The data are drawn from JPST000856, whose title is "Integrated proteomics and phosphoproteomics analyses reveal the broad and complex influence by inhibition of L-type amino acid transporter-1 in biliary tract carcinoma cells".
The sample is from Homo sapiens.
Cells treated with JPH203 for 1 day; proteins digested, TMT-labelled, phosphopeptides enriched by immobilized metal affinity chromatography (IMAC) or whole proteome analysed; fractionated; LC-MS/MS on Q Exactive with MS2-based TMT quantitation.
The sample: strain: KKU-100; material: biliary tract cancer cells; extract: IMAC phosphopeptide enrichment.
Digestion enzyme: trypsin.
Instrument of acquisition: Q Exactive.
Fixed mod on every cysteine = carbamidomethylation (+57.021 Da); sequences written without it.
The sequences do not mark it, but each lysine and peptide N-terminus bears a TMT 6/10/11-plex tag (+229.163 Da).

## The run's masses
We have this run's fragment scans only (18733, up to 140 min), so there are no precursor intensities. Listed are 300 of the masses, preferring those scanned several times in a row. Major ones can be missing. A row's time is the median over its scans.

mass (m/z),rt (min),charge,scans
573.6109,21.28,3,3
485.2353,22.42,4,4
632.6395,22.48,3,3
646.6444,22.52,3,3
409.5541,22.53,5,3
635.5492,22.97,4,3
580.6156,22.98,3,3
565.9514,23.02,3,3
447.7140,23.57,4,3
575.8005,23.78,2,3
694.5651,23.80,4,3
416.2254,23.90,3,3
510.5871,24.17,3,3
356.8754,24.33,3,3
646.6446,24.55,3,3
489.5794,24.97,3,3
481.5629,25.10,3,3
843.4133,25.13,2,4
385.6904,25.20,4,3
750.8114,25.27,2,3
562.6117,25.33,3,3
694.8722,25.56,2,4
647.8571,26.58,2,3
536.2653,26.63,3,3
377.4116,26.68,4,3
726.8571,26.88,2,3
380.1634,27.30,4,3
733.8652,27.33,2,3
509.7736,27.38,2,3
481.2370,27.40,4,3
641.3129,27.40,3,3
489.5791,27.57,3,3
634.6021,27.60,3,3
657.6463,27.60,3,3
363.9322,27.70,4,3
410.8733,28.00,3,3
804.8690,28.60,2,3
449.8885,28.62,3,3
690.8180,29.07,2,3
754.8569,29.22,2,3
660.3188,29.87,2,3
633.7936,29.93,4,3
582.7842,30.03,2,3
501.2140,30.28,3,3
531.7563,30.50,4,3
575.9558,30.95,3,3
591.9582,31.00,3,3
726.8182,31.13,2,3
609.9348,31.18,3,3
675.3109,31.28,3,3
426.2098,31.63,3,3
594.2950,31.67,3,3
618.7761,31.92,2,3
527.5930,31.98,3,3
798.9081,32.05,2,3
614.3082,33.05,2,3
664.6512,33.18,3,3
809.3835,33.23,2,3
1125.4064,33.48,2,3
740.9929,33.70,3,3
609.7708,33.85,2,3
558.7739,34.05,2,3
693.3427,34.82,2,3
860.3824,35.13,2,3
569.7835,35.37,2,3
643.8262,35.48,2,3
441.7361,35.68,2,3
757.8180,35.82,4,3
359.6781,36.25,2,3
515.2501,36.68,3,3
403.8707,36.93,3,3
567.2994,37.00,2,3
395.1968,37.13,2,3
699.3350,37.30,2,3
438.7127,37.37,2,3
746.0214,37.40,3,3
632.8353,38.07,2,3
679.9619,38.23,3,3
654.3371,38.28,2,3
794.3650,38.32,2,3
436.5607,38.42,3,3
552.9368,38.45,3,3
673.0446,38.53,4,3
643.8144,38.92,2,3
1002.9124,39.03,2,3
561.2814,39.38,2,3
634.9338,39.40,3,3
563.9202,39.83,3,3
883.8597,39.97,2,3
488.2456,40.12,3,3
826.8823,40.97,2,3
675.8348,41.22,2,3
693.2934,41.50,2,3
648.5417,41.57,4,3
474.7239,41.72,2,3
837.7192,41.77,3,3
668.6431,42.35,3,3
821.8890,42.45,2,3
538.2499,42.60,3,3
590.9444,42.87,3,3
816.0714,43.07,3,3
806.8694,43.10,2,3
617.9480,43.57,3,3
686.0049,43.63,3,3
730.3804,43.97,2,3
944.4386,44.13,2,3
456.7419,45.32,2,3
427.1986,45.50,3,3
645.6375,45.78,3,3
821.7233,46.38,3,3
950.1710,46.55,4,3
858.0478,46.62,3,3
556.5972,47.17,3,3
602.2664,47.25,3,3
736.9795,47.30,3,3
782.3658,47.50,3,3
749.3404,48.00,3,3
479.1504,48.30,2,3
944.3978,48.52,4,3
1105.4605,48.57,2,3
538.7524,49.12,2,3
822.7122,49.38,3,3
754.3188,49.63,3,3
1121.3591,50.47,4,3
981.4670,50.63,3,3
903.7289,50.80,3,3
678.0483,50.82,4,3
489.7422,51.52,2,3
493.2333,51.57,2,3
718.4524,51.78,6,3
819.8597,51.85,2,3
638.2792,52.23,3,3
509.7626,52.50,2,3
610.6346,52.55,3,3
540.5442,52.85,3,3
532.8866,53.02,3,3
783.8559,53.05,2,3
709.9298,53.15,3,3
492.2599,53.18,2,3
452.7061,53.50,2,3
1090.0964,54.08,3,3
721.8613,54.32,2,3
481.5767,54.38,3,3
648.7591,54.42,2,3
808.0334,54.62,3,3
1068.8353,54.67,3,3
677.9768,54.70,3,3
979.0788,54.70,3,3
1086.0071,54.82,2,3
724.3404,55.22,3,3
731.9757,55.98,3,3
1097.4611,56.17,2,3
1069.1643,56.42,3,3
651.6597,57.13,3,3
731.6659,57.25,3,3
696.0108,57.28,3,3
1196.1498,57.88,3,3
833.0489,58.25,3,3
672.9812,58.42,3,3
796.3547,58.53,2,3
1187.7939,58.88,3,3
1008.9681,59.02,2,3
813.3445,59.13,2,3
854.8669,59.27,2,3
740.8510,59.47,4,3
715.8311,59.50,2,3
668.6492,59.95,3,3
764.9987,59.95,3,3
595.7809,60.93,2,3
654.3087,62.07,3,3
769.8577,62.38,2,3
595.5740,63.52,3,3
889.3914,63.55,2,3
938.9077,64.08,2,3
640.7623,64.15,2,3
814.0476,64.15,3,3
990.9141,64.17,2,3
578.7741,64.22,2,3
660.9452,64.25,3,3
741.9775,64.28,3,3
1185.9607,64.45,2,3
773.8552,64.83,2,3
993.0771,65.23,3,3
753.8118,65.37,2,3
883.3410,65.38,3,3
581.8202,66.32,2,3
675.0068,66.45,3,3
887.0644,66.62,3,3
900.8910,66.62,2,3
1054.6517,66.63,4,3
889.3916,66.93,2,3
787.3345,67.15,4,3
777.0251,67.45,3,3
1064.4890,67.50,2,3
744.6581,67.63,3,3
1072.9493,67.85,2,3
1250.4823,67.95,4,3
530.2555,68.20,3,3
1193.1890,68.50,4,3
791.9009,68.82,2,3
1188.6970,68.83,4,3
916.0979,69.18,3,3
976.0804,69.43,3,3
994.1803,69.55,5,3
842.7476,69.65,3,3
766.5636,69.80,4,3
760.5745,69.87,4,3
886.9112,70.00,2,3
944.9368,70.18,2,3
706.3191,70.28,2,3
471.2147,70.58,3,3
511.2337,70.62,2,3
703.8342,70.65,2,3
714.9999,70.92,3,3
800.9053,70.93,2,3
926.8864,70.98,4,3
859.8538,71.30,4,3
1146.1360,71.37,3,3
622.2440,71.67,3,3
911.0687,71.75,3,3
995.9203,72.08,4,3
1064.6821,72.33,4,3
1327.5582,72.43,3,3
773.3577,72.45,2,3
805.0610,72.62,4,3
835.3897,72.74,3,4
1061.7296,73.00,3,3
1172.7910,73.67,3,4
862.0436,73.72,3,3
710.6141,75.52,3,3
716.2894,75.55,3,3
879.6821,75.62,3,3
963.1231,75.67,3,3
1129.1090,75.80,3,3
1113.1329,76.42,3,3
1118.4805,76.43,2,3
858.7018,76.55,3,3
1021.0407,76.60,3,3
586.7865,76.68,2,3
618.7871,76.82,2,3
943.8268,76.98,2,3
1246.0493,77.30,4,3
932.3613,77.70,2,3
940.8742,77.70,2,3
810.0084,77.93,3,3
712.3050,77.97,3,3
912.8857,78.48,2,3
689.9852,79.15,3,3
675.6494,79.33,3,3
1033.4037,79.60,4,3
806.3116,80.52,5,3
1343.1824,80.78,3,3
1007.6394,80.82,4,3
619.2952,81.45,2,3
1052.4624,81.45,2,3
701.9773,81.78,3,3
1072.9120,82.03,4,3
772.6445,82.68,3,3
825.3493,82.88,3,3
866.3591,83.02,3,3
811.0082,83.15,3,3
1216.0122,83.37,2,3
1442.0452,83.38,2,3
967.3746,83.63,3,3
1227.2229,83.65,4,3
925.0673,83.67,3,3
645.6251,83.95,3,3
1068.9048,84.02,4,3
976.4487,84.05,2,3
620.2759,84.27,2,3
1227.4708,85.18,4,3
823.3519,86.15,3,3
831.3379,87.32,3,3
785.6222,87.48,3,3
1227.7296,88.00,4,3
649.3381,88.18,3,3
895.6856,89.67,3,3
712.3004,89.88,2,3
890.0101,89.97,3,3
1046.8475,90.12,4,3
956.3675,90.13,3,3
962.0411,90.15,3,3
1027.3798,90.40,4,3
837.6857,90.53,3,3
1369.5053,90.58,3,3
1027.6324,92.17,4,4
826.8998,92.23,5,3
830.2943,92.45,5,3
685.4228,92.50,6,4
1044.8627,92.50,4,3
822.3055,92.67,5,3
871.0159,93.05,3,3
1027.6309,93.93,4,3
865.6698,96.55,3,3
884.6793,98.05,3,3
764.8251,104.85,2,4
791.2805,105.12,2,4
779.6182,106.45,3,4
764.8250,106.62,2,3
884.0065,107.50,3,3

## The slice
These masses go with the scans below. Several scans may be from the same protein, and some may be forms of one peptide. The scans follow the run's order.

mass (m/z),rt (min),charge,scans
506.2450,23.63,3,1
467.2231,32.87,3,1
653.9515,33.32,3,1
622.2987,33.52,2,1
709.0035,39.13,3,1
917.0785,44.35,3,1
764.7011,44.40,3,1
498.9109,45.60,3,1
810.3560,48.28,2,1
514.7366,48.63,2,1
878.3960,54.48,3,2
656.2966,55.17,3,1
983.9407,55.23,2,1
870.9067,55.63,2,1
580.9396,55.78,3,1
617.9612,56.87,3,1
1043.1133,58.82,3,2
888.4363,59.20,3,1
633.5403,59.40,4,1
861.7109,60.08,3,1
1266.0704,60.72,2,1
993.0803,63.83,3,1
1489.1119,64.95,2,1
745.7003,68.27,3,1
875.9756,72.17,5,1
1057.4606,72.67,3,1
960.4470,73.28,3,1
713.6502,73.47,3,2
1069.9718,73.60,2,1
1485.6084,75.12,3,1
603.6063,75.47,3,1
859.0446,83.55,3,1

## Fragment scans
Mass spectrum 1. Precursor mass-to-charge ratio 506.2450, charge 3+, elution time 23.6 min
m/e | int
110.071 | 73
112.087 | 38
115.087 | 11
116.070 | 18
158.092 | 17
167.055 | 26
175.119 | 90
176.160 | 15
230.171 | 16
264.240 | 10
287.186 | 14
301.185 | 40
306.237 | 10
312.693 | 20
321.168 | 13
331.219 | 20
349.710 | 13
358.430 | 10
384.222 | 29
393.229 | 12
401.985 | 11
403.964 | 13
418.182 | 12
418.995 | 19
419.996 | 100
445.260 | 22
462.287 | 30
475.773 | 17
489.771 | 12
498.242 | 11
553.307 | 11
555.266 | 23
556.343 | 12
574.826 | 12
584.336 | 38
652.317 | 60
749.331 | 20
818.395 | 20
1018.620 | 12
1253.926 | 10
Interpretation: no reliable match

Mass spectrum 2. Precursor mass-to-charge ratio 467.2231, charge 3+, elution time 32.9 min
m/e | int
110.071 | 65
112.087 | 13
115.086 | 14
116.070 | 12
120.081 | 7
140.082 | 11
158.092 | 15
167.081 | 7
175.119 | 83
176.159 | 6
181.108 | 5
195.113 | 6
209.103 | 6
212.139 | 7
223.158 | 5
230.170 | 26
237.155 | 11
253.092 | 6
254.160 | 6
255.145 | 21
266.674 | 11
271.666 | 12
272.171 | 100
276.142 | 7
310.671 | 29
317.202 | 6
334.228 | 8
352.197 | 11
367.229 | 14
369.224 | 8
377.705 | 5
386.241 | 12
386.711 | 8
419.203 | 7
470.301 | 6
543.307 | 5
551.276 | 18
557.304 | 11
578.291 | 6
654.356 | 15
Interpretation: HDS(+79.97)PPSTPPR - 0.50
Fragment annotation: 110.071: immonium H; 112.087: immonium R-NH3; 158.092: y1-NH3; 175.119: y1; 195.113: internal PP; 230.170: intact tag; 254.160: y2-H2O; 255.145: y2-NH3; 272.171: y2; 276.142: b3-H3PO4++; 352.197: y3-NH3; 367.229: b1; 369.224: y3; 551.276: b3-H3PO4; 557.304: y5; 654.356: y6

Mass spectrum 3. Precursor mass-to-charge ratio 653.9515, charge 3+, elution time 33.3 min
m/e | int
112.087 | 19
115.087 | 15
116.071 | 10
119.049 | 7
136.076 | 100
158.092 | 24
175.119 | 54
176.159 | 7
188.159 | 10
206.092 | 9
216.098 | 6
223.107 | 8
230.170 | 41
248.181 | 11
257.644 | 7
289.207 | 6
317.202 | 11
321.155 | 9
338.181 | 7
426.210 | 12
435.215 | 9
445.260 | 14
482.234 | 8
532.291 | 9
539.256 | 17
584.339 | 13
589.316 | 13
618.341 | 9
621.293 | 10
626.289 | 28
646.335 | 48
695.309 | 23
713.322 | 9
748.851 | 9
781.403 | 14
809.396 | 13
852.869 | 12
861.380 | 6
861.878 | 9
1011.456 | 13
Interpretation: SQSGGYSDRS(+79.97)SGGSYR - 0.80; or SQSGGYS(+79.97)DRSSGGSYR - 0.10; or SQSGGYSDRSS(+79.97)GGSYR - 0.05
Fragment annotation for the first candidate: 112.087: immonium R-NH3; 136.076: immonium Y; 158.092: y1-NH3; 175.119: y1; 216.098: internal QS; 230.170: intact tag; 289.207: a1; 317.202: b1; 321.155: y2-NH3; 338.181: y2; 426.210: y8-H3PO4++; 445.260: b2; 482.234: y4; 532.291: b3; 539.256: y5; 589.316: b4; 618.341: a5; 621.293: prec-H3PO4+++; 626.289: y6; 646.335: b5; 695.309: y7-H3PO4; 781.403: a6; 809.396: b6; 1011.456: b8

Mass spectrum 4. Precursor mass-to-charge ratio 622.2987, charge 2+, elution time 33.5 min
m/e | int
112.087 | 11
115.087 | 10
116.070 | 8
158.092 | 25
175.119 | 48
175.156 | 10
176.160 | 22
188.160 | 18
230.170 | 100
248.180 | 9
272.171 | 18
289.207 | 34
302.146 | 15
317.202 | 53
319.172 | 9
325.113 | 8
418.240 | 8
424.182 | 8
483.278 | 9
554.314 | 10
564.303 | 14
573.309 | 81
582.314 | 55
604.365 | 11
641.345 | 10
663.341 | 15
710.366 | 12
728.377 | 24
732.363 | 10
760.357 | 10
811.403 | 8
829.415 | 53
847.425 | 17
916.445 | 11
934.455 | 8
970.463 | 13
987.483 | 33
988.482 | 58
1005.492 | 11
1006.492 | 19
Interpretation: SPS(+79.97)ASSVGSR - 0.95
Fragment annotation: 112.087: immonium R-NH3; 158.092: y1-NH3; 175.119: y1; 230.170: intact tag; 289.207: a1; 302.146: y3-NH3; 317.202: b1; 319.172: y3; 418.240: y4; 483.278: b3-H3PO4; 554.314: b4-H3PO4; 573.309: prec-H3PO4++; 641.345: b5-H3PO4; 663.341: y7; 728.377: b6-H3PO4; 732.363: y8-H3PO4; 829.415: y9-H3PO4

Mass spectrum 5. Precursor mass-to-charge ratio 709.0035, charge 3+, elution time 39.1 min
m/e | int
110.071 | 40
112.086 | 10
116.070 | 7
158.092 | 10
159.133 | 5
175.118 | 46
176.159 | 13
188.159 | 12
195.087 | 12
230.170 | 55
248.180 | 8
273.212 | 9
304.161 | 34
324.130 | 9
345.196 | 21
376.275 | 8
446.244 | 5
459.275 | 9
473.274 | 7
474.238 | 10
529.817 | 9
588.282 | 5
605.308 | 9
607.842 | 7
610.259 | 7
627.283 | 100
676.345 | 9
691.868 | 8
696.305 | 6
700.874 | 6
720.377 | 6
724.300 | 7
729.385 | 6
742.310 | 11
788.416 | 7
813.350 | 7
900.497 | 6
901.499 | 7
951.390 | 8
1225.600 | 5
Interpretation: DENKLS(+79.97)SAN(+0.98)GHEER - 0.90
Fragment annotation: 110.071: immonium H; 112.086: immonium R-NH3; 158.092: y1-NH3; 175.118: y1; 195.087: internal GH; 230.170: intact tag; 304.161: y2; 324.130: internal GHE; 345.196: b1; 446.244: a2; 473.274: b4++; 474.238: b2; 529.817: b5++; 588.282: b3; 607.842: b7-H3PO4++; 610.259: y5-NH3; 627.283: y5; 676.345: prec-H3PO4+++; 700.874: b9-H3PO4++; 720.377: y11-H3PO4++; 724.300: y6-H2O; 729.385: b10-H3PO4++; 742.310: y6; 813.350: y7

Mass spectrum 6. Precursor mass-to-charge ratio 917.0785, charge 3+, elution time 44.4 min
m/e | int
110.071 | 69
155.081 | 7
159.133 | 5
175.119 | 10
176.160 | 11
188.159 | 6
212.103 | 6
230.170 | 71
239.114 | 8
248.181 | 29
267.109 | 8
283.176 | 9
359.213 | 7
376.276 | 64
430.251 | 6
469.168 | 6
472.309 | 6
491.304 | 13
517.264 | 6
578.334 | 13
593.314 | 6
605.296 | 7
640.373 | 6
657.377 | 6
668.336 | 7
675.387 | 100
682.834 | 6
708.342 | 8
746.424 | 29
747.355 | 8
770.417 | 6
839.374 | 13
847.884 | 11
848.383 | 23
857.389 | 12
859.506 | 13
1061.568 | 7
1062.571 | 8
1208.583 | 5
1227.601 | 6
Interpretation: QRGS(+79.97)ETGS(+79.97)ETHESDLAPSDK - 0.25; or QRGS(+79.97)ETGSET(+79.97)HESDLAPSDK - 0.25; or QRGS(+79.97)ET(+79.97)GSETHESDLAPSDK - 0.20; or QRGSET(+79.97)GS(+79.97)ETHESDLAPSDK - 0.05
Fragment annotation for the first candidate: 110.071: immonium H; 230.170: intact tag; 239.114: internal TH; 267.109: internal HE; 376.276: y1; 469.168: internal HESD; 491.304: y2; 578.334: y3; 640.373: b4-H3PO4; 657.377: y4-H2O; 675.387: y4; 746.424: y5; 859.506: y6; 1061.568: y8; 1062.571: y8 isotope

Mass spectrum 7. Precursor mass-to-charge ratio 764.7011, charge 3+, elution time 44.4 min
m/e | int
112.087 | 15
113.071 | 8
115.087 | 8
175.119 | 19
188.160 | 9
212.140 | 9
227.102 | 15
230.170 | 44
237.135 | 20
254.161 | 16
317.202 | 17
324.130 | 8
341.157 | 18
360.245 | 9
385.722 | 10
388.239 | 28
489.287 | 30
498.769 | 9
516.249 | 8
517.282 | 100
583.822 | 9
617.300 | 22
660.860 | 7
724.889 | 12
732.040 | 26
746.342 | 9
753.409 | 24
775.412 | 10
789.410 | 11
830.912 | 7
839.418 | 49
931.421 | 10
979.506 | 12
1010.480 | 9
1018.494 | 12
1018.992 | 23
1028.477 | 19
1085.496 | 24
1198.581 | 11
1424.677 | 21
Interpretation: SAEPRPELGPGQETGTNS(+79.97)R - 0.65; or SAEPRPELGPGQETGT(+79.97)NSR - 0.30
Fragment annotation for the first candidate: 112.087: immonium R-NH3; 175.119: y1; 227.102: internal EP; 230.170: intact tag; 254.161: internal PR; 317.202: b1; 360.245: a2; 385.722: b5++; 388.239: b2; 489.287: a3; 498.769: b7++; 516.249: y5-H3PO4; 517.282: b3; 583.822: b9++; 617.300: y6-H3PO4; 660.860: b11++; 724.889: b12++; 732.040: prec-H3PO4+++; 746.342: y7-H3PO4; 753.409: b5-NH3; 789.410: b13++; 839.418: y16-H3PO4++; 931.421: y9-H3PO4; 979.506: b7-NH3; 1028.477: y10-H3PO4; 1085.496: y11-H3PO4; 1198.581: y12-H3PO4; 1424.677: y14-H3PO4

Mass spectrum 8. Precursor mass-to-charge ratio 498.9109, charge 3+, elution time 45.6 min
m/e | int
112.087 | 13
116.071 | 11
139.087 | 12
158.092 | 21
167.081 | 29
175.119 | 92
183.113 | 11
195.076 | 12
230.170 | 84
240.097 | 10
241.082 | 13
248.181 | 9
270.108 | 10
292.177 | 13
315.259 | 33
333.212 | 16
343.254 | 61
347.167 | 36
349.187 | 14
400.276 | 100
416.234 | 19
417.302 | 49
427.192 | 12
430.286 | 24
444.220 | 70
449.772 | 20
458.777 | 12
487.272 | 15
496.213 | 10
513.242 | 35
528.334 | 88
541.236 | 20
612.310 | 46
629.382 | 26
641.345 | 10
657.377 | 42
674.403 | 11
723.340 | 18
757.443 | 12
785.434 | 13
Interpretation: IGQEQVS(+79.97)PGDR - 0.99
Fragment annotation: 112.087: immonium R-NH3; 158.092: y1-NH3; 175.119: y1; 230.170: intact tag; 270.108: internal PGD; 315.259: a1; 343.254: b1; 347.167: y3; 400.276: b2; 427.192: y4-NH3; 444.220: y4; 513.242: y5-H3PO4; 528.334: b3; 612.310: y6-H3PO4; 629.382: a4; 657.377: b4; 757.443: a5; 785.434: b5

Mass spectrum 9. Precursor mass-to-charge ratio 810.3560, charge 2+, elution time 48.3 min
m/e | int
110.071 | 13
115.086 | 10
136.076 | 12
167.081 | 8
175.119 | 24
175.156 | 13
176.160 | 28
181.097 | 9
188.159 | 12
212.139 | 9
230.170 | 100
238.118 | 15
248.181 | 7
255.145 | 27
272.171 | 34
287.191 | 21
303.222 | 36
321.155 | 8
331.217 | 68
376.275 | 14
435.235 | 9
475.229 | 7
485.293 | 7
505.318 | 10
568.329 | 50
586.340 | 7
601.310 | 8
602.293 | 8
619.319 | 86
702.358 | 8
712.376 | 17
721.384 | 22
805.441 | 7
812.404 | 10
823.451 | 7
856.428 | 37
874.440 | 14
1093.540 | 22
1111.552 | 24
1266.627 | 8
Interpretation: TPGT(+79.97)PGT(+79.97)PSYPR - 0.90; or TPGT(+79.97)PGTPS(+79.97)YPR - 0.05
Fragment annotation for the first candidate: 136.076: immonium Y; 175.119: y1; 230.170: intact tag; 255.145: y2-NH3; 272.171: y2; 303.222: a1; 331.217: b1; 435.235: y3; 485.293: b3; 568.329: b4-H3PO4; 601.310: y5-H2O; 602.293: y5-NH3; 619.319: y5; 702.358: y6-H3PO4; 856.428: y8-H3PO4

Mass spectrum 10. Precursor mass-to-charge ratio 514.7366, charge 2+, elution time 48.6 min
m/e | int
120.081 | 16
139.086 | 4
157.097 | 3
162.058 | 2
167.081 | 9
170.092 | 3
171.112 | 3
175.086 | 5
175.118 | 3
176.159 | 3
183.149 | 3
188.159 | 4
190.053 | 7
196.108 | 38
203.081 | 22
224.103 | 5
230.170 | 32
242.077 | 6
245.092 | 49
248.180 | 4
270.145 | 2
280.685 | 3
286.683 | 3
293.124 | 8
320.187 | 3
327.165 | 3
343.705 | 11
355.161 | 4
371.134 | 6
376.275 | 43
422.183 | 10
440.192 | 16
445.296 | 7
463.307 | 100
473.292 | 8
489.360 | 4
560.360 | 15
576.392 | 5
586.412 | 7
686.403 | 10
Interpretation: unassigned

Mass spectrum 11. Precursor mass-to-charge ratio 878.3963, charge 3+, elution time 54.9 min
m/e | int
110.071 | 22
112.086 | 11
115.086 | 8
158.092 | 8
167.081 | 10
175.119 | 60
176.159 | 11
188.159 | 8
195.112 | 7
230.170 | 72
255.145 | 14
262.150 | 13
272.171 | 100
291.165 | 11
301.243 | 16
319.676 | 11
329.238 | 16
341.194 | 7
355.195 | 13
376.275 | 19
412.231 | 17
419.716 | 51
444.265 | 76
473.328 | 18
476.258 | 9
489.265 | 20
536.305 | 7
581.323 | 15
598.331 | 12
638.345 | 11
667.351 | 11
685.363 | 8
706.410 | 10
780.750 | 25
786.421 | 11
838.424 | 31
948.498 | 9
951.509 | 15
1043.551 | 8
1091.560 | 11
Interpretation: VDHGAEIIT(+79.97)QS(+79.97)PGRSSVAS(+79.97)PR - 0.75; or VDHGAEIITQS(+79.97)PGRS(+79.97)SVAS(+79.97)PR - 0.15
Fragment annotation for the first candidate: 110.071: immonium H; 112.086: immonium R-NH3; 158.092: y1-NH3; 175.119: y1; 230.170: intact tag; 255.145: y2-NH3; 272.171: y2; 291.165: b3++; 301.243: a1; 319.676: b4++; 329.238: b1; 341.194: y3-H3PO4; 355.195: b5++; 412.231: y4-H3PO4; 419.716: b6++; 444.265: b2; 476.258: b7++; 581.323: b3; 598.331: y6-H3PO4; 638.345: b4; 685.363: y7-H3PO4; 838.424: b6; 951.509: b7

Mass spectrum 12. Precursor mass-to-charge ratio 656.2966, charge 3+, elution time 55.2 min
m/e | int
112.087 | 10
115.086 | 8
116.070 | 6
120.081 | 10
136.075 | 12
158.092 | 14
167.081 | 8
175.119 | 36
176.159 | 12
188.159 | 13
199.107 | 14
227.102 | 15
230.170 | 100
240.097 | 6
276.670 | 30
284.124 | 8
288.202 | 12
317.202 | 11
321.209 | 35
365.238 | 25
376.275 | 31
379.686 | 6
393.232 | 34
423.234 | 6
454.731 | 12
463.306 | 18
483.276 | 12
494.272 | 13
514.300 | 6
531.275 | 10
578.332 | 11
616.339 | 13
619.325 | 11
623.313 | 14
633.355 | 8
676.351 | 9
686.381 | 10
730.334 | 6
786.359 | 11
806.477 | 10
Interpretation: YPEGS(+79.97)SEEREAFTR - 0.50; or YPEGSS(+79.97)EEREAFTR - 0.45
Fragment annotation for the first candidate: 112.087: immonium R-NH3; 120.081: immonium F; 136.075: immonium Y; 158.092: y1-NH3; 175.119: y1; 230.170: intact tag; 284.124: internal PEG; 365.238: a1; 393.232: b1; 423.234: y3; 454.731: y7++; 494.272: y4; 619.325: b3; 623.313: y5; 676.351: b4

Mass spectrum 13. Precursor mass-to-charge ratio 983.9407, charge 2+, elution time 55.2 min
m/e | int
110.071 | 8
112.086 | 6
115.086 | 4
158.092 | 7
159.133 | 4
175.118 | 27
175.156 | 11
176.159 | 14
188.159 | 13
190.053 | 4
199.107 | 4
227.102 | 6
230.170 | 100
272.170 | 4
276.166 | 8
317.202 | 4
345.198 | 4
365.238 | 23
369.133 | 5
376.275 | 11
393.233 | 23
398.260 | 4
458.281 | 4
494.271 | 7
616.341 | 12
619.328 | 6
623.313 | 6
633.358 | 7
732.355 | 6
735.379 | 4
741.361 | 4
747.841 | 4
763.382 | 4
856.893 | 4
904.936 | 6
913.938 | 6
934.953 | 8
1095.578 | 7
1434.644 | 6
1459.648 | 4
Interpretation: YPEGSS(+79.97)EEREAFTR - 0.95; or YPEGS(+79.97)SEEREAFTR - 0.05
Fragment annotation for the first candidate: 112.086: immonium R-NH3; 158.092: y1-NH3; 175.118: y1; 230.170: intact tag; 276.166: y2; 365.238: a1; 393.233: b1; 494.271: y4; 619.328: b3; 623.313: y5; 763.382: b5; 934.953: prec-H3PO4++

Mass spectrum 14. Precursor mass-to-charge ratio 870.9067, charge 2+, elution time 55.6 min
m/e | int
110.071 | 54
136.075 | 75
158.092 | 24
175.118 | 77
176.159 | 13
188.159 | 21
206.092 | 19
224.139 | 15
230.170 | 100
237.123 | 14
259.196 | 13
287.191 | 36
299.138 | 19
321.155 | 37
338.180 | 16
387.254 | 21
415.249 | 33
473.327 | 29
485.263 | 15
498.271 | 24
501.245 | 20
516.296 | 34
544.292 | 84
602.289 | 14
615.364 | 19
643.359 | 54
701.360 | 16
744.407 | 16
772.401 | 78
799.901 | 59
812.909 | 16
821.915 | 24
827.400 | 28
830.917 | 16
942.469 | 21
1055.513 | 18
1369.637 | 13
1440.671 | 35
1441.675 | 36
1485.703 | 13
Interpretation: GQEVETS(+79.97)VTYYR - 0.80; or GQEVET(+79.97)SVTYYR - 0.15
Fragment annotation for the first candidate: 136.075: immonium Y; 158.092: y1-NH3; 175.118: y1; 230.170: intact tag; 259.196: a1; 287.191: b1; 321.155: y2-NH3; 338.180: y2; 387.254: a2; 415.249: b2; 501.245: y3; 516.296: a3; 544.292: b3; 602.289: y4; 615.364: a4; 643.359: b4; 701.360: y5; 744.407: a5; 772.401: b5; 821.915: prec-H3PO4++; 942.469: b7-H3PO4

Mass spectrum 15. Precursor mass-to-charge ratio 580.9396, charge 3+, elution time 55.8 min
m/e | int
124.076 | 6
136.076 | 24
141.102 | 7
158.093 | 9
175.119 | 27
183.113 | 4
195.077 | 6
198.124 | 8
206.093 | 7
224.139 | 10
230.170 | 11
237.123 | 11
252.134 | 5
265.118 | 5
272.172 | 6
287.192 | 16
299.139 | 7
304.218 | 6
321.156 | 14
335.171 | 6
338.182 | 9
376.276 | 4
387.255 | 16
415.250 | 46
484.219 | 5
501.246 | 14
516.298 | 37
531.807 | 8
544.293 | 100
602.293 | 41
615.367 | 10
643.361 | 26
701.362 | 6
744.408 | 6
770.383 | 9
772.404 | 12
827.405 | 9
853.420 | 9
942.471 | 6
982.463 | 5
Interpretation: GQEVETS(+79.97)VTYYR - 0.85; or GQEVET(+79.97)SVTYYR - 0.15
Fragment annotation for the first candidate: 136.076: immonium Y; 158.093: y1-NH3; 175.119: y1; 230.170: intact tag; 237.123: internal TY-CO; 265.118: internal TY; 287.192: b1; 321.156: y2-NH3; 338.182: y2; 387.255: a2; 415.250: b2; 484.219: y3-NH3; 501.246: y3; 516.298: a3; 544.293: b3; 602.293: y4; 615.367: a4; 643.361: b4; 701.362: y5; 744.408: a5; 770.383: y6-H3PO4; 772.404: b5; 942.471: b7-H3PO4

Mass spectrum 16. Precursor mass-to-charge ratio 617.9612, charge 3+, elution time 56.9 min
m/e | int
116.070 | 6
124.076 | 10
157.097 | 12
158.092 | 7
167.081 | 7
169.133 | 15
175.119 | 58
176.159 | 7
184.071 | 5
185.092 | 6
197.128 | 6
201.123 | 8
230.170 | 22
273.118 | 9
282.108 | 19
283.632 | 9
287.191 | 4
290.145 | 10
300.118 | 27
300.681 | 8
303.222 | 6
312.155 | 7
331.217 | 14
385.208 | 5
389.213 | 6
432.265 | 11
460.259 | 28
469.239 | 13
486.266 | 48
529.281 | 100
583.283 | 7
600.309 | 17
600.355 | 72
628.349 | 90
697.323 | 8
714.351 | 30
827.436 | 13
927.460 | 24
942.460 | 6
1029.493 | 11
Interpretation: TES(+79.97)VPSDINNPVDR - 0.99
Fragment annotation: 157.097: internal PS-CO; 158.092: y1-NH3; 167.081: internal PS-H2O; 169.133: internal VP-CO; 175.119: y1; 185.092: internal PS; 197.128: internal VP; 230.170: intact tag; 273.118: y2-NH3; 282.108: internal PSD-H2O; 290.145: y2; 300.118: internal PSD; 303.222: a1; 312.155: internal PVD; 331.217: b1; 389.213: y3; 432.265: a2; 460.259: b2; 469.239: y4-NH3; 486.266: y4; 529.281: b3-H3PO4; 583.283: y5-NH3; 600.309: y5; 628.349: b4-H3PO4; 697.323: y6-NH3; 714.351: y6; 827.436: y7; 927.460: b7-H3PO4; 942.460: y8; 1029.493: y9

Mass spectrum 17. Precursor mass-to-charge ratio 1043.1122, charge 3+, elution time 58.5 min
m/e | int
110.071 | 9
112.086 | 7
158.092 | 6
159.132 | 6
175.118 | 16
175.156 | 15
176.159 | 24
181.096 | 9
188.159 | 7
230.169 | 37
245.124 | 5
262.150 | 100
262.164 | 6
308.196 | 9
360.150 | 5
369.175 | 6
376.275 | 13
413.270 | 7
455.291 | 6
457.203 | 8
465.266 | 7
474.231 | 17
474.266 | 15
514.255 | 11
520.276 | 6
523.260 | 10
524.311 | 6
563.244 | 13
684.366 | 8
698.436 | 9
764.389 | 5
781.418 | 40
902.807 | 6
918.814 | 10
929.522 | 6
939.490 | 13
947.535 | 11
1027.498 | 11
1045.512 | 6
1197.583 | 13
Interpretation: S(+79.97)RSRS(+79.97)PT(+79.97)PPSS(+79.97)AGLGSNSAPPIPDSR - 0.10; or S(+79.97)RSRS(+79.97)PT(+79.97)PPS(+79.97)SAGLGSNSAPPIPDSR - 0.10; or S(+79.97)RS(+79.97)RS(+79.97)PT(+79.97)PPSSAGLGSNSAPPIPDSR - 0.10; or S(+79.97)RSRS(+79.97)PTPPS(+79.97)S(+79.97)AGLGSNSAPPIPDSR - 0.05
Fragment annotation for the first candidate: 112.086: immonium R-NH3; 158.092: y1-NH3; 175.118: y1; 230.169: intact tag; 245.124: y2-NH3; 262.150: y2; 308.196: internal PPI; 360.150: y3-NH3; 369.175: a1; 455.291: b2-H3PO4; 457.203: y4-NH3; 474.231: y4; 520.276: internal PPIPD; 684.366: y6; 764.389: y7-NH3; 781.418: y7; 939.490: y9; 1197.583: y12

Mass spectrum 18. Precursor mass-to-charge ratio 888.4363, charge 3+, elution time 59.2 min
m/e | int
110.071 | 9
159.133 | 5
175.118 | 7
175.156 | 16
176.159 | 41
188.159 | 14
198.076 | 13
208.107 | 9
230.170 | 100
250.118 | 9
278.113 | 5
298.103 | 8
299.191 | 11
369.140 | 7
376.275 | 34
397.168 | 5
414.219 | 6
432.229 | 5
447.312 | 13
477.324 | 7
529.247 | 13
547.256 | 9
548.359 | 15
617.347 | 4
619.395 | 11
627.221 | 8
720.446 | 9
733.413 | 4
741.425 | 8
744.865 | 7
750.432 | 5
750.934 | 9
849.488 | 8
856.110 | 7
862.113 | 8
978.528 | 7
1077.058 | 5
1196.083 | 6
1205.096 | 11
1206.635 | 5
Interpretation: S(+79.97)DDEQESKEVEETATAK - 0.98
Fragment annotation: 230.170: intact tag; 376.275: y1; 397.168: b1; 414.219: b2-H3PO4; 447.312: y2; 529.247: b3-H3PO4; 548.359: y3; 619.395: y4; 627.221: b3; 720.446: y5; 744.865: b9-H3PO4++; 849.488: y6; 978.528: y7; 1206.635: y9

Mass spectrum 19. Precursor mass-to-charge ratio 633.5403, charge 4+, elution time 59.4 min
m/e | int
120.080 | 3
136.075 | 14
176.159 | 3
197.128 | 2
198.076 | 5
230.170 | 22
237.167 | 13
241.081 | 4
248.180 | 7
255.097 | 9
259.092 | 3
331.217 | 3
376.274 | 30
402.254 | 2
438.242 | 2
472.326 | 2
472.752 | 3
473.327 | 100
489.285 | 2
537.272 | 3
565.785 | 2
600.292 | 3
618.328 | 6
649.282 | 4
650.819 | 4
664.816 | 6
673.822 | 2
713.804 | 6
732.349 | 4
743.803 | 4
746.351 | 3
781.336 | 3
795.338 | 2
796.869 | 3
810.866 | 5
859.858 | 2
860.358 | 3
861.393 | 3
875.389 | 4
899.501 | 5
Interpretation: TASETRS(+79.97)EGS(+79.97)EYEEIPK - 0.85; or TASET(+79.97)RSEGS(+79.97)EYEEIPK - 0.05; or TASETRS(+79.97)EGSEY(+79.97)EEIPK - 0.05
Fragment annotation for the first candidate: 136.075: immonium Y; 230.170: intact tag; 237.167: y2++; 241.081: internal EE-H2O; 259.092: internal EE; 331.217: b1; 376.274: y1; 402.254: b2; 438.242: b6++; 472.752: b7-H3PO4++; 473.327: y2; 489.285: b3; 537.272: b8-H3PO4++; 565.785: b9-H3PO4++; 618.328: b4; 649.282: b10-H3PO4++; 713.804: b11-H3PO4++; 795.338: b12-H3PO4++; 859.858: b13-H3PO4++; 860.358: b13-H3PO4++ isotope

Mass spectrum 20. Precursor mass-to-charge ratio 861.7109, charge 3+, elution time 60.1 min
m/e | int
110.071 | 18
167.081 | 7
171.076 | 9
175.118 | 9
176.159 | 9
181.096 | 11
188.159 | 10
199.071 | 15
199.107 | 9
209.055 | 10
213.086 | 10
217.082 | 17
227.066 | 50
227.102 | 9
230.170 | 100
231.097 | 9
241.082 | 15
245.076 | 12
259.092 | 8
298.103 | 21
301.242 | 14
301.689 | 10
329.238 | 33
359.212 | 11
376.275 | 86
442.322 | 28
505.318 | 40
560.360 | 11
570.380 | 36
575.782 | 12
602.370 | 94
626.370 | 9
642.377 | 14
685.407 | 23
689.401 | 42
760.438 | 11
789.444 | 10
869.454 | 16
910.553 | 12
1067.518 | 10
Interpretation: VLQDS(+79.97)DS(+79.97)ETEDTNASPEK - 0.30; or VLQDS(+79.97)DSET(+79.97)EDTNASPEK - 0.30; or VLQDS(+79.97)DSETEDT(+79.97)NASPEK - 0.25; or VLQDSDS(+79.97)ET(+79.97)EDTNASPEK - 0.05
Fragment annotation for the first candidate: 199.071: internal DT-H2O; 199.107: internal PE-CO; 213.086: internal ET-H2O; 217.082: internal DT; 227.066: internal ED-H2O; 227.102: internal PE; 230.170: intact tag; 231.097: internal ET; 245.076: internal ED; 301.242: a1; 301.689: y3++; 329.238: b1; 376.275: y1; 442.322: b2; 505.318: y2; 570.380: b3; 602.370: y3; 685.407: b4; 689.401: y4; 760.438: y5; 869.454: b6-H3PO4

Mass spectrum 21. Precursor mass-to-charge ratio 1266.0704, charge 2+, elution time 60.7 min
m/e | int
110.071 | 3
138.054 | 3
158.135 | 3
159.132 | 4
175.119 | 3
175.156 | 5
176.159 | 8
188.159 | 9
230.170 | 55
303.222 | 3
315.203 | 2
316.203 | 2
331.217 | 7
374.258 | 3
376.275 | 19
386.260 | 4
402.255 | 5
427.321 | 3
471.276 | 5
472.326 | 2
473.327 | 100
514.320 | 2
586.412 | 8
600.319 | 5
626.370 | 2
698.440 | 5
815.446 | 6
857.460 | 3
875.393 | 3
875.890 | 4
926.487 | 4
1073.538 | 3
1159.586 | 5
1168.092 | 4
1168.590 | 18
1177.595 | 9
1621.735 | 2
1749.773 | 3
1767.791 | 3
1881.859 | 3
Interpretation: TAS(+79.97)ETRSEGSEY(+79.97)EEIPK - 0.50; or TAS(+79.97)ETRSEGS(+79.97)EYEEIPK - 0.35
Fragment annotation for the first candidate: 230.170: intact tag; 303.222: a1; 331.217: b1; 374.258: a2; 376.275: y1; 402.255: b2; 471.276: b3-H3PO4; 473.327: y2; 586.412: y3; 600.319: b4-H3PO4; 857.460: b6-H3PO4; 1073.538: b8-H3PO4

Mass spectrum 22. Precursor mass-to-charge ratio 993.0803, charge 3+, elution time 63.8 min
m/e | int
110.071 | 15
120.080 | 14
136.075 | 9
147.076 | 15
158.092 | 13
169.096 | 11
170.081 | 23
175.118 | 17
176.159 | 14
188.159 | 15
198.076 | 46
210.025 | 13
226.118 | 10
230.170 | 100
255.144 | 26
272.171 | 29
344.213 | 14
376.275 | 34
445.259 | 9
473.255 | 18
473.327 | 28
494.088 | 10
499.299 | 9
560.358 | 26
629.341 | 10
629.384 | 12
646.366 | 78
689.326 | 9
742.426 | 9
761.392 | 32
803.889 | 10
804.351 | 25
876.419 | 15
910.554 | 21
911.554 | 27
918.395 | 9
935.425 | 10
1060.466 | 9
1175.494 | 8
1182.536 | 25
Interpretation: NESEDNKFS(+79.97)DDS(+79.97)DDDFVQPR - 0.99
Fragment annotation: 120.080: immonium F; 158.092: y1-NH3; 175.118: y1; 226.118: internal QP; 230.170: intact tag; 255.144: y2-NH3; 272.171: y2; 344.213: b1; 445.259: a2; 473.255: b2; 499.299: y4; 629.341: y5-NH3; 646.366: y5; 689.326: b4; 761.392: y6; 803.889: b10-H3PO4++; 804.351: b5; 876.419: y7; 918.395: b6; 1060.466: y9-H3PO4; 1175.494: y10-H3PO4

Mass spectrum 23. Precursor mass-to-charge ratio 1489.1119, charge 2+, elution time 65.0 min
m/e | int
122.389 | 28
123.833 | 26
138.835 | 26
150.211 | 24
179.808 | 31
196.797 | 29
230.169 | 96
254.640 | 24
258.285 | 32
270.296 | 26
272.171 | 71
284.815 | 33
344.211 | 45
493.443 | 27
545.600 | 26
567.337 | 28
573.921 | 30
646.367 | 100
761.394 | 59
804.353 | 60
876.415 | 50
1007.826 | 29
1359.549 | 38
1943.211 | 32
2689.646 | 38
The same neutral mass as scan 22, at another charge. Shared peaks include scan 22's b1, b5, y2, y5, y6 and y7.
Interpretation: NESEDNKFS(+79.97)DDS(+79.97)DDDFVQPR - 0.85
Fragment annotation: 230.169: intact tag; 272.171: y2; 344.211: b1; 646.367: y5; 761.394: y6; 804.353: b5; 876.415: y7

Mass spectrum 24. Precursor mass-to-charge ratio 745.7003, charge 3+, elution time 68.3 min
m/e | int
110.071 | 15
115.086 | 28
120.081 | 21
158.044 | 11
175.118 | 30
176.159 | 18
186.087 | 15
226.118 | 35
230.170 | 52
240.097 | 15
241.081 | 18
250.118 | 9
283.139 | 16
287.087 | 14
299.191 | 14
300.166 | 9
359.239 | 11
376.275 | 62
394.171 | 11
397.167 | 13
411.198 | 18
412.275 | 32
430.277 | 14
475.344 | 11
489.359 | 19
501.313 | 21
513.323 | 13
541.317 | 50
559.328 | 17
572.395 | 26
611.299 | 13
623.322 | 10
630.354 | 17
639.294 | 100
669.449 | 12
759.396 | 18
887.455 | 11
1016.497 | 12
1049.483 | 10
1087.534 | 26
Interpretation: S(+79.97)LEPQGQVAEQEEAAALR - 0.99
Fragment annotation: 175.118: y1; 186.087: internal QG; 226.118: internal PQ; 230.170: intact tag; 283.139: internal PQG; 359.239: y3; 397.167: b1; 411.198: internal PQGQ; 412.275: b2-H3PO4; 430.277: y4; 501.313: y5; 541.317: b3-H3PO4; 611.299: a3; 630.354: y6; 639.294: b3; 759.396: y7; 887.455: y8; 1016.497: y9; 1049.483: b7; 1087.534: y10

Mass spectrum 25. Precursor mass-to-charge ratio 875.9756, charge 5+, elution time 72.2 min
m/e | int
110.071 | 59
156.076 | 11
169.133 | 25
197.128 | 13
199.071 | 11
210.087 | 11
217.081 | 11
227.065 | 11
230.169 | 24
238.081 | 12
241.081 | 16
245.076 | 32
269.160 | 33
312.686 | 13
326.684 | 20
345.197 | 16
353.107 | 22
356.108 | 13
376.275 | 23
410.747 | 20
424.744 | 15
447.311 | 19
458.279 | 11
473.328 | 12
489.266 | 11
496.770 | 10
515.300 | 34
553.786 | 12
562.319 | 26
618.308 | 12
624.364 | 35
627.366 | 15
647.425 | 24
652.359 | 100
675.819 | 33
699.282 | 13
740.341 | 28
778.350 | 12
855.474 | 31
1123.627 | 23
Interpretation: DLGHPVEEEDELES(+79.97)GDQEDEDDESEDPGKDLDHI selected as M+1 - 0.45; or DLGHPVEEEDELESGDQEDEDDES(+79.97)EDPGKDLDHI selected as M+1 - 0.45
Fragment annotation for the first candidate: 110.071: immonium H; 169.133: internal PV-CO; 197.128: internal PV; 199.071: internal ES-H2O; 217.081: internal ES; 227.065: internal ED-H2O; 230.169: intact tag; 245.076: internal ED; 269.160: y2; 326.684: b4++; 345.197: b1; 424.744: b6++; 458.279: b2; 489.266: b7++; 515.300: b3; 553.786: b8++; 562.319: y8++; 618.308: b9++; 624.364: a4; 627.366: internal DPGK; 652.359: b4; 675.819: b10++; 699.282: internal PVEEED; 740.341: b11++; 855.474: internal PGKDLD; 1123.627: y8

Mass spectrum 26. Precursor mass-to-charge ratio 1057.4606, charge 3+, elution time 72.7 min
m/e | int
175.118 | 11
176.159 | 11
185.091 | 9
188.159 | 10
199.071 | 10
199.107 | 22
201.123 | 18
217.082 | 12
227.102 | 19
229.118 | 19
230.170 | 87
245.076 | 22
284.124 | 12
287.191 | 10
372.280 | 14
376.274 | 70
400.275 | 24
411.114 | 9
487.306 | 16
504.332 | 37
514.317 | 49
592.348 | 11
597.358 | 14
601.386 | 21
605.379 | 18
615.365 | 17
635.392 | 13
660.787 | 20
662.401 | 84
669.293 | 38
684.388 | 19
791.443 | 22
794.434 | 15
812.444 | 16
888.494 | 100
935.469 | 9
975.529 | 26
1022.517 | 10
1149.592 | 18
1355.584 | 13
Interpretation: GLNTS(+79.97)QES(+79.97)DDDILDESSSPEGTQK - 0.90
Fragment annotation: 185.091: internal SP; 199.071: internal ES-H2O; 199.107: internal PE-CO; 201.123: internal DI-CO; 217.082: internal ES; 227.102: internal PE; 229.118: internal DI; 230.170: intact tag; 245.076: internal DE; 284.124: internal PEG; 287.191: b1; 372.280: a2; 376.274: y1; 400.275: b2; 487.306: y2-NH3; 504.332: y2; 514.317: b3; 597.358: b4-H2O; 605.379: y3; 615.365: b4; 662.401: y4; 684.388: b5-H3PO4; 791.443: y5; 812.444: b6-H3PO4; 888.494: y6; 975.529: y7; 1149.592: y9

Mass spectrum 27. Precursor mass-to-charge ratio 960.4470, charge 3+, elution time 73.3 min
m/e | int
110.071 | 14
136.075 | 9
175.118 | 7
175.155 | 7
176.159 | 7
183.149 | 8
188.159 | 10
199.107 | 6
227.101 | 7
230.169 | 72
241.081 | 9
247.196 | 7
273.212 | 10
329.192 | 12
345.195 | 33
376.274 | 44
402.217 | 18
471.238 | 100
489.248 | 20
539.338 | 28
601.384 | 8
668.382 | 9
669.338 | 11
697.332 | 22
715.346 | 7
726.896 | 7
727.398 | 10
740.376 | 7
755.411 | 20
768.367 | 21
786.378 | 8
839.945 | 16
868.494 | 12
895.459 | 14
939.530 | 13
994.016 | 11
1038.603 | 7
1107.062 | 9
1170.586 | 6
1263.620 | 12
Interpretation: DGS(+79.97)PEAPAS(+79.97)PEREEVALSEYK - 0.99
Fragment annotation: 136.075: immonium Y; 199.107: internal PE-CO; 227.101: internal PE; 230.169: intact tag; 345.195: b1; 376.274: y1; 402.217: b2; 471.238: b3-H3PO4; 539.338: y2; 668.382: y3; 697.332: b5-H3PO4; 726.896: y10++; 727.398: y10++ isotope; 755.411: y4; 768.367: b6-H3PO4; 839.945: y12++; 868.494: y5; 939.530: y6; 994.016: y16-H3PO4++; 1038.603: y7; 1107.062: y18-H3PO4++

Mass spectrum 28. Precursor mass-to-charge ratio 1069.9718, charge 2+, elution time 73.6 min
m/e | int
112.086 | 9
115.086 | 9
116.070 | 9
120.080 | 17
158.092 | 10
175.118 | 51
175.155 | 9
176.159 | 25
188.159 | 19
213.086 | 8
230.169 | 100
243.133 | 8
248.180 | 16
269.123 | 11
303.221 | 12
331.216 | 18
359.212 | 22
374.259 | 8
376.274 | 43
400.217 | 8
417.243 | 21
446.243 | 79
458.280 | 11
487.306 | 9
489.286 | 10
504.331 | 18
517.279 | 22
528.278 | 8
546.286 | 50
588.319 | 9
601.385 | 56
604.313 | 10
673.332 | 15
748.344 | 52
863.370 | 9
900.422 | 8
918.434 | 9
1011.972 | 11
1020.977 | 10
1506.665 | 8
Interpretation: TDASS(+79.97)ASSFLDSDELER - 0.60; or TDASSAS(+79.97)SFLDSDELER - 0.20; or TDASSASS(+79.97)FLDSDELER - 0.15
Fragment annotation for the first candidate: 112.086: immonium R-NH3; 120.080: immonium F; 158.092: y1-NH3; 175.118: y1; 230.169: intact tag; 243.133: internal EL; 303.221: a1; 331.216: b1; 400.217: y3-NH3; 417.243: y3; 446.243: b2; 489.286: a3; 517.279: b3; 528.278: y4-H2O; 546.286: y4; 604.313: b4; 673.332: b5-H3PO4; 748.344: y6; 863.370: y7; 918.434: b8-H3PO4; 1020.977: prec-H3PO4++

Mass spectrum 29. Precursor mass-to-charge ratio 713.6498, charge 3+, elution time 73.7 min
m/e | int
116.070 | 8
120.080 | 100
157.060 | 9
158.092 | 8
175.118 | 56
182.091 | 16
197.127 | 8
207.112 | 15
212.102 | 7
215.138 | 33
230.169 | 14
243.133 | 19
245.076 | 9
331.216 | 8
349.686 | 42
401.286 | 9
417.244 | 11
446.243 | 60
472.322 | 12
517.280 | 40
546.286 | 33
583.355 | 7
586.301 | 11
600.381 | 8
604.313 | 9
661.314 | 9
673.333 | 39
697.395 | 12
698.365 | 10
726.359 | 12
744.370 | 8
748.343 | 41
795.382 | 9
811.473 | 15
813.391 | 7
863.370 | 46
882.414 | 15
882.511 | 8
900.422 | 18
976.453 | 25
Interpretation: TDASS(+79.97)ASSFLDSDELER - 0.55; or TDASSAS(+79.97)SFLDSDELER - 0.25; or TDASSASS(+79.97)FLDSDELER - 0.15
Fragment annotation for the first candidate: 120.080: immonium F; 158.092: y1-NH3; 175.118: y1; 215.138: internal EL-CO; 230.169: intact tag; 243.133: internal EL; 245.076: internal DE; 331.216: b1; 417.244: y3; 446.243: b2; 517.280: b3; 546.286: y4; 586.301: b4-H2O; 604.313: b4; 661.314: y5; 673.333: b5-H3PO4; 744.370: b6-H3PO4; 748.343: y6; 863.370: y7; 976.453: y8

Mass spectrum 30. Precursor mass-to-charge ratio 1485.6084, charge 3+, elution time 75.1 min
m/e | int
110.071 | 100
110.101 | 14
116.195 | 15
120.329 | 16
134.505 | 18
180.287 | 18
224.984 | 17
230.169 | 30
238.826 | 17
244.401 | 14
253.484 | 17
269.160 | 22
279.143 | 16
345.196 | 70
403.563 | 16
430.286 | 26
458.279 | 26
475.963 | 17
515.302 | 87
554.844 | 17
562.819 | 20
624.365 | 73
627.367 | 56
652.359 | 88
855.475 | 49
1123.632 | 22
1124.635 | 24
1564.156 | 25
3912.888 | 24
Interpretation: DLGHPVEEEDELES(+79.97)GDQEDEDDES(+79.97)EDPGKDLDHI - 0.60
Fragment annotation: 110.071: immonium H; 230.169: intact tag; 269.160: y2; 345.196: b1; 430.286: a2; 458.279: b2; 515.302: b3; 624.365: a4; 627.367: internal DPGK; 652.359: b4; 855.475: internal PGKDLD; 1123.632: y8; 1124.635: y8 isotope

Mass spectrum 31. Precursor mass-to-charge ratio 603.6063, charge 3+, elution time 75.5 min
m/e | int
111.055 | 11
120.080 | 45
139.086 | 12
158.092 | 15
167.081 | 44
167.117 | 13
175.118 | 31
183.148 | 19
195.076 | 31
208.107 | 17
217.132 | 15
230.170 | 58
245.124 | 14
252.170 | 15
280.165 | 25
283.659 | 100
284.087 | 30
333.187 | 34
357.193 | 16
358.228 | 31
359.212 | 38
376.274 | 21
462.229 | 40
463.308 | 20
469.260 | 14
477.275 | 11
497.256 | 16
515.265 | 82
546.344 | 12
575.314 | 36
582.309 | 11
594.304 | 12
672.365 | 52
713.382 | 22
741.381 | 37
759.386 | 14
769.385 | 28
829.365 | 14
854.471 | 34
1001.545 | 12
Interpretation: ESS(+79.97)PFLS(+79.97)PLEASR - 0.85; or ES(+79.97)SPFLS(+79.97)PLEASR - 0.10
Fragment annotation for the first candidate: 120.080: immonium F; 158.092: y1-NH3; 175.118: y1; 230.170: intact tag; 245.124: y2-NH3; 333.187: y3; 359.212: b1; 462.229: y4; 515.265: b3-H3PO4; 575.314: y5; 672.365: y6; 741.381: y7-H3PO4; 759.386: b5-H3PO4; 854.471: y8-H3PO4; 1001.545: y9-H3PO4

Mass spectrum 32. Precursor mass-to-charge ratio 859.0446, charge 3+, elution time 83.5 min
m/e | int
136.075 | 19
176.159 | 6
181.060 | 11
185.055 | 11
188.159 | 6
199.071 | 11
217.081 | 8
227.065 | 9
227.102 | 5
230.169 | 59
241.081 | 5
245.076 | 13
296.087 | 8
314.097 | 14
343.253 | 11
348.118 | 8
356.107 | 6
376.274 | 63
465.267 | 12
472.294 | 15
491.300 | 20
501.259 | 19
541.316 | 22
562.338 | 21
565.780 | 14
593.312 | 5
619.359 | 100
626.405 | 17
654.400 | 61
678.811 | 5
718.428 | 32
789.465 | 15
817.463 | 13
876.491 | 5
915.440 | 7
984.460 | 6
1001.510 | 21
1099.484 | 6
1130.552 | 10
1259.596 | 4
Interpretation: LES(+79.97)LYS(+79.97)DEEDESAVGADK - 0.98
Fragment annotation: 136.075: immonium Y; 199.071: internal ES-H2O; 217.081: internal ES; 227.065: internal DE-H2O; 230.169: intact tag; 245.076: internal DE; 343.253: b1; 376.274: y1; 472.294: b2; 491.300: y2; 541.316: b3-H3PO4; 562.338: y3; 619.359: y4; 654.400: b4-H3PO4; 718.428: y5; 789.465: y6; 817.463: b5-H3PO4; 876.491: y7; 915.440: b5; 984.460: b6-H3PO4; 1099.484: b7-H3PO4

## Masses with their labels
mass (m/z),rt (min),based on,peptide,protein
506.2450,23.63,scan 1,unknown,-
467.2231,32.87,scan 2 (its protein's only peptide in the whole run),HDS(+79.97)PPSTPPR (uncertain),"C19orf47, if the peptide is right (rests on one peptide)"
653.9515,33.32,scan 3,SQSGGYSDRS(+79.97)SGGSYR (site uncertain),CIRBP
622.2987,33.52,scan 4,SPS(+79.97)ASSVGSR,TRIM24
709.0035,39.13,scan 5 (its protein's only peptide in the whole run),DENKLS(+79.97)SAN(+0.98)GHEER,RBM39 (rests on one peptide)
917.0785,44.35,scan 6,QRGS(+79.97)ETGS(+79.97)ETHESDLAPSDK (only a guess),"PRRC2A, if the peptide is right"
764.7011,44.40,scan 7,SAEPRPELGPGQETGTNS(+79.97)R (site uncertain),MTCL1
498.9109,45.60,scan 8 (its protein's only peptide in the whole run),IGQEQVS(+79.97)PGDR,ZNF264 (rests on one peptide)
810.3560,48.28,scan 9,TPGT(+79.97)PGT(+79.97)PSYPR (site uncertain),MAP2
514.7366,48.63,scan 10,unknown,-
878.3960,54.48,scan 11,VDHGAEIIT(+79.97)QS(+79.97)PGRSSVAS(+79.97)PR (site uncertain),MAP2
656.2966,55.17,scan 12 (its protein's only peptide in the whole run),YPEGS(+79.97)SEEREAFTR (site uncertain),TGM2 (rests on one peptide)
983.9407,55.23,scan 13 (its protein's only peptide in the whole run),YPEGSS(+79.97)EEREAFTR (site uncertain),TGM2 (rests on one peptide)
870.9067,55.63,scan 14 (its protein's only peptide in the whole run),GQEVETS(+79.97)VTYYR (site uncertain),CYB5B (rests on one peptide)
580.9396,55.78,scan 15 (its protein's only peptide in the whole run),GQEVETS(+79.97)VTYYR (site uncertain),CYB5B (rests on one peptide)
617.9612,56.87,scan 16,TES(+79.97)VPSDINNPVDR,KSR1
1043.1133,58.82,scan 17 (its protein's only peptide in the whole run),S(+79.97)RSRS(+79.97)PT(+79.97)PPSS(+79.97)AGLGSNSAPPIPDSR (only a guess),"CHERP, if the peptide is right (rests on one peptide)"
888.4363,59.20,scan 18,S(+79.97)DDEQESKEVEETATAK,NCAPG
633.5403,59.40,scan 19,TASETRS(+79.97)EGS(+79.97)EYEEIPK (site uncertain),PRRC2A
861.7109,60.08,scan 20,VLQDS(+79.97)DS(+79.97)ETEDTNASPEK (site uncertain),CLSPN
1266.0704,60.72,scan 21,TAS(+79.97)ETRSEGSEY(+79.97)EEIPK (site uncertain),PRRC2A
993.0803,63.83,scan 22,NESEDNKFS(+79.97)DDS(+79.97)DDDFVQPR,TRIM24
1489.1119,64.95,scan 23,NESEDNKFS(+79.97)DDS(+79.97)DDDFVQPR,TRIM24
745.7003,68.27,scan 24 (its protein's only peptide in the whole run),S(+79.97)LEPQGQVAEQEEAAALR,PARP10 (rests on one peptide)
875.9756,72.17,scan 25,DLGHPVEEEDELES(+79.97)GDQEDEDDESEDPGKDLDHI selected as M+1 (site uncertain),USO1
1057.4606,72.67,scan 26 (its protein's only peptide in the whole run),GLNTS(+79.97)QES(+79.97)DDDILDESSSPEGTQK,ARHGEF16 (rests on one peptide)
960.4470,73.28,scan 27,DGS(+79.97)PEAPAS(+79.97)PEREEVALSEYK,MAP2
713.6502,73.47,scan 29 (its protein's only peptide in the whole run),TDASS(+79.97)ASSFLDSDELER (site uncertain),RBM39 (rests on one peptide)
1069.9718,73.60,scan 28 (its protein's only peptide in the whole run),TDASS(+79.97)ASSFLDSDELER (site uncertain),RBM39 (rests on one peptide)
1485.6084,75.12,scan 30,DLGHPVEEEDELES(+79.97)GDQEDEDDES(+79.97)EDPGKDLDHI (uncertain),"USO1, if the peptide is right"
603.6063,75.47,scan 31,ESS(+79.97)PFLS(+79.97)PLEASR (site uncertain),SLC12A4
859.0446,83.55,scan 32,LES(+79.97)LYS(+79.97)DEEDESAVGADK,SLC12A4

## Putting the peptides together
- Scans 4, 22 and 23: 2 peptides of Transcription intermediary factor 1-alpha (TRIM24, O15164). These scans cover residues 685-694 and 1017-1036 of its 1050 residues.
- Scans 5, 28 and 29: 2 peptides of RNA-binding protein 39 (RBM39, Q14498). These scans cover residues 18-31 and 330-346 of its 530 residues.
- Scans 9, 11 and 27: 3 peptides of Microtubule-associated protein 2 (MAP2, P11137). These scans cover residues 1345-1365, 1613-1624 and 1772-1792 of its 1827 residues.
- Scans 31 and 32: 2 peptides of Solute carrier family 12 member 4 (SLC12A4, Q9UP95). These scans cover residues 45-57 and 962-979 of its 1085 residues.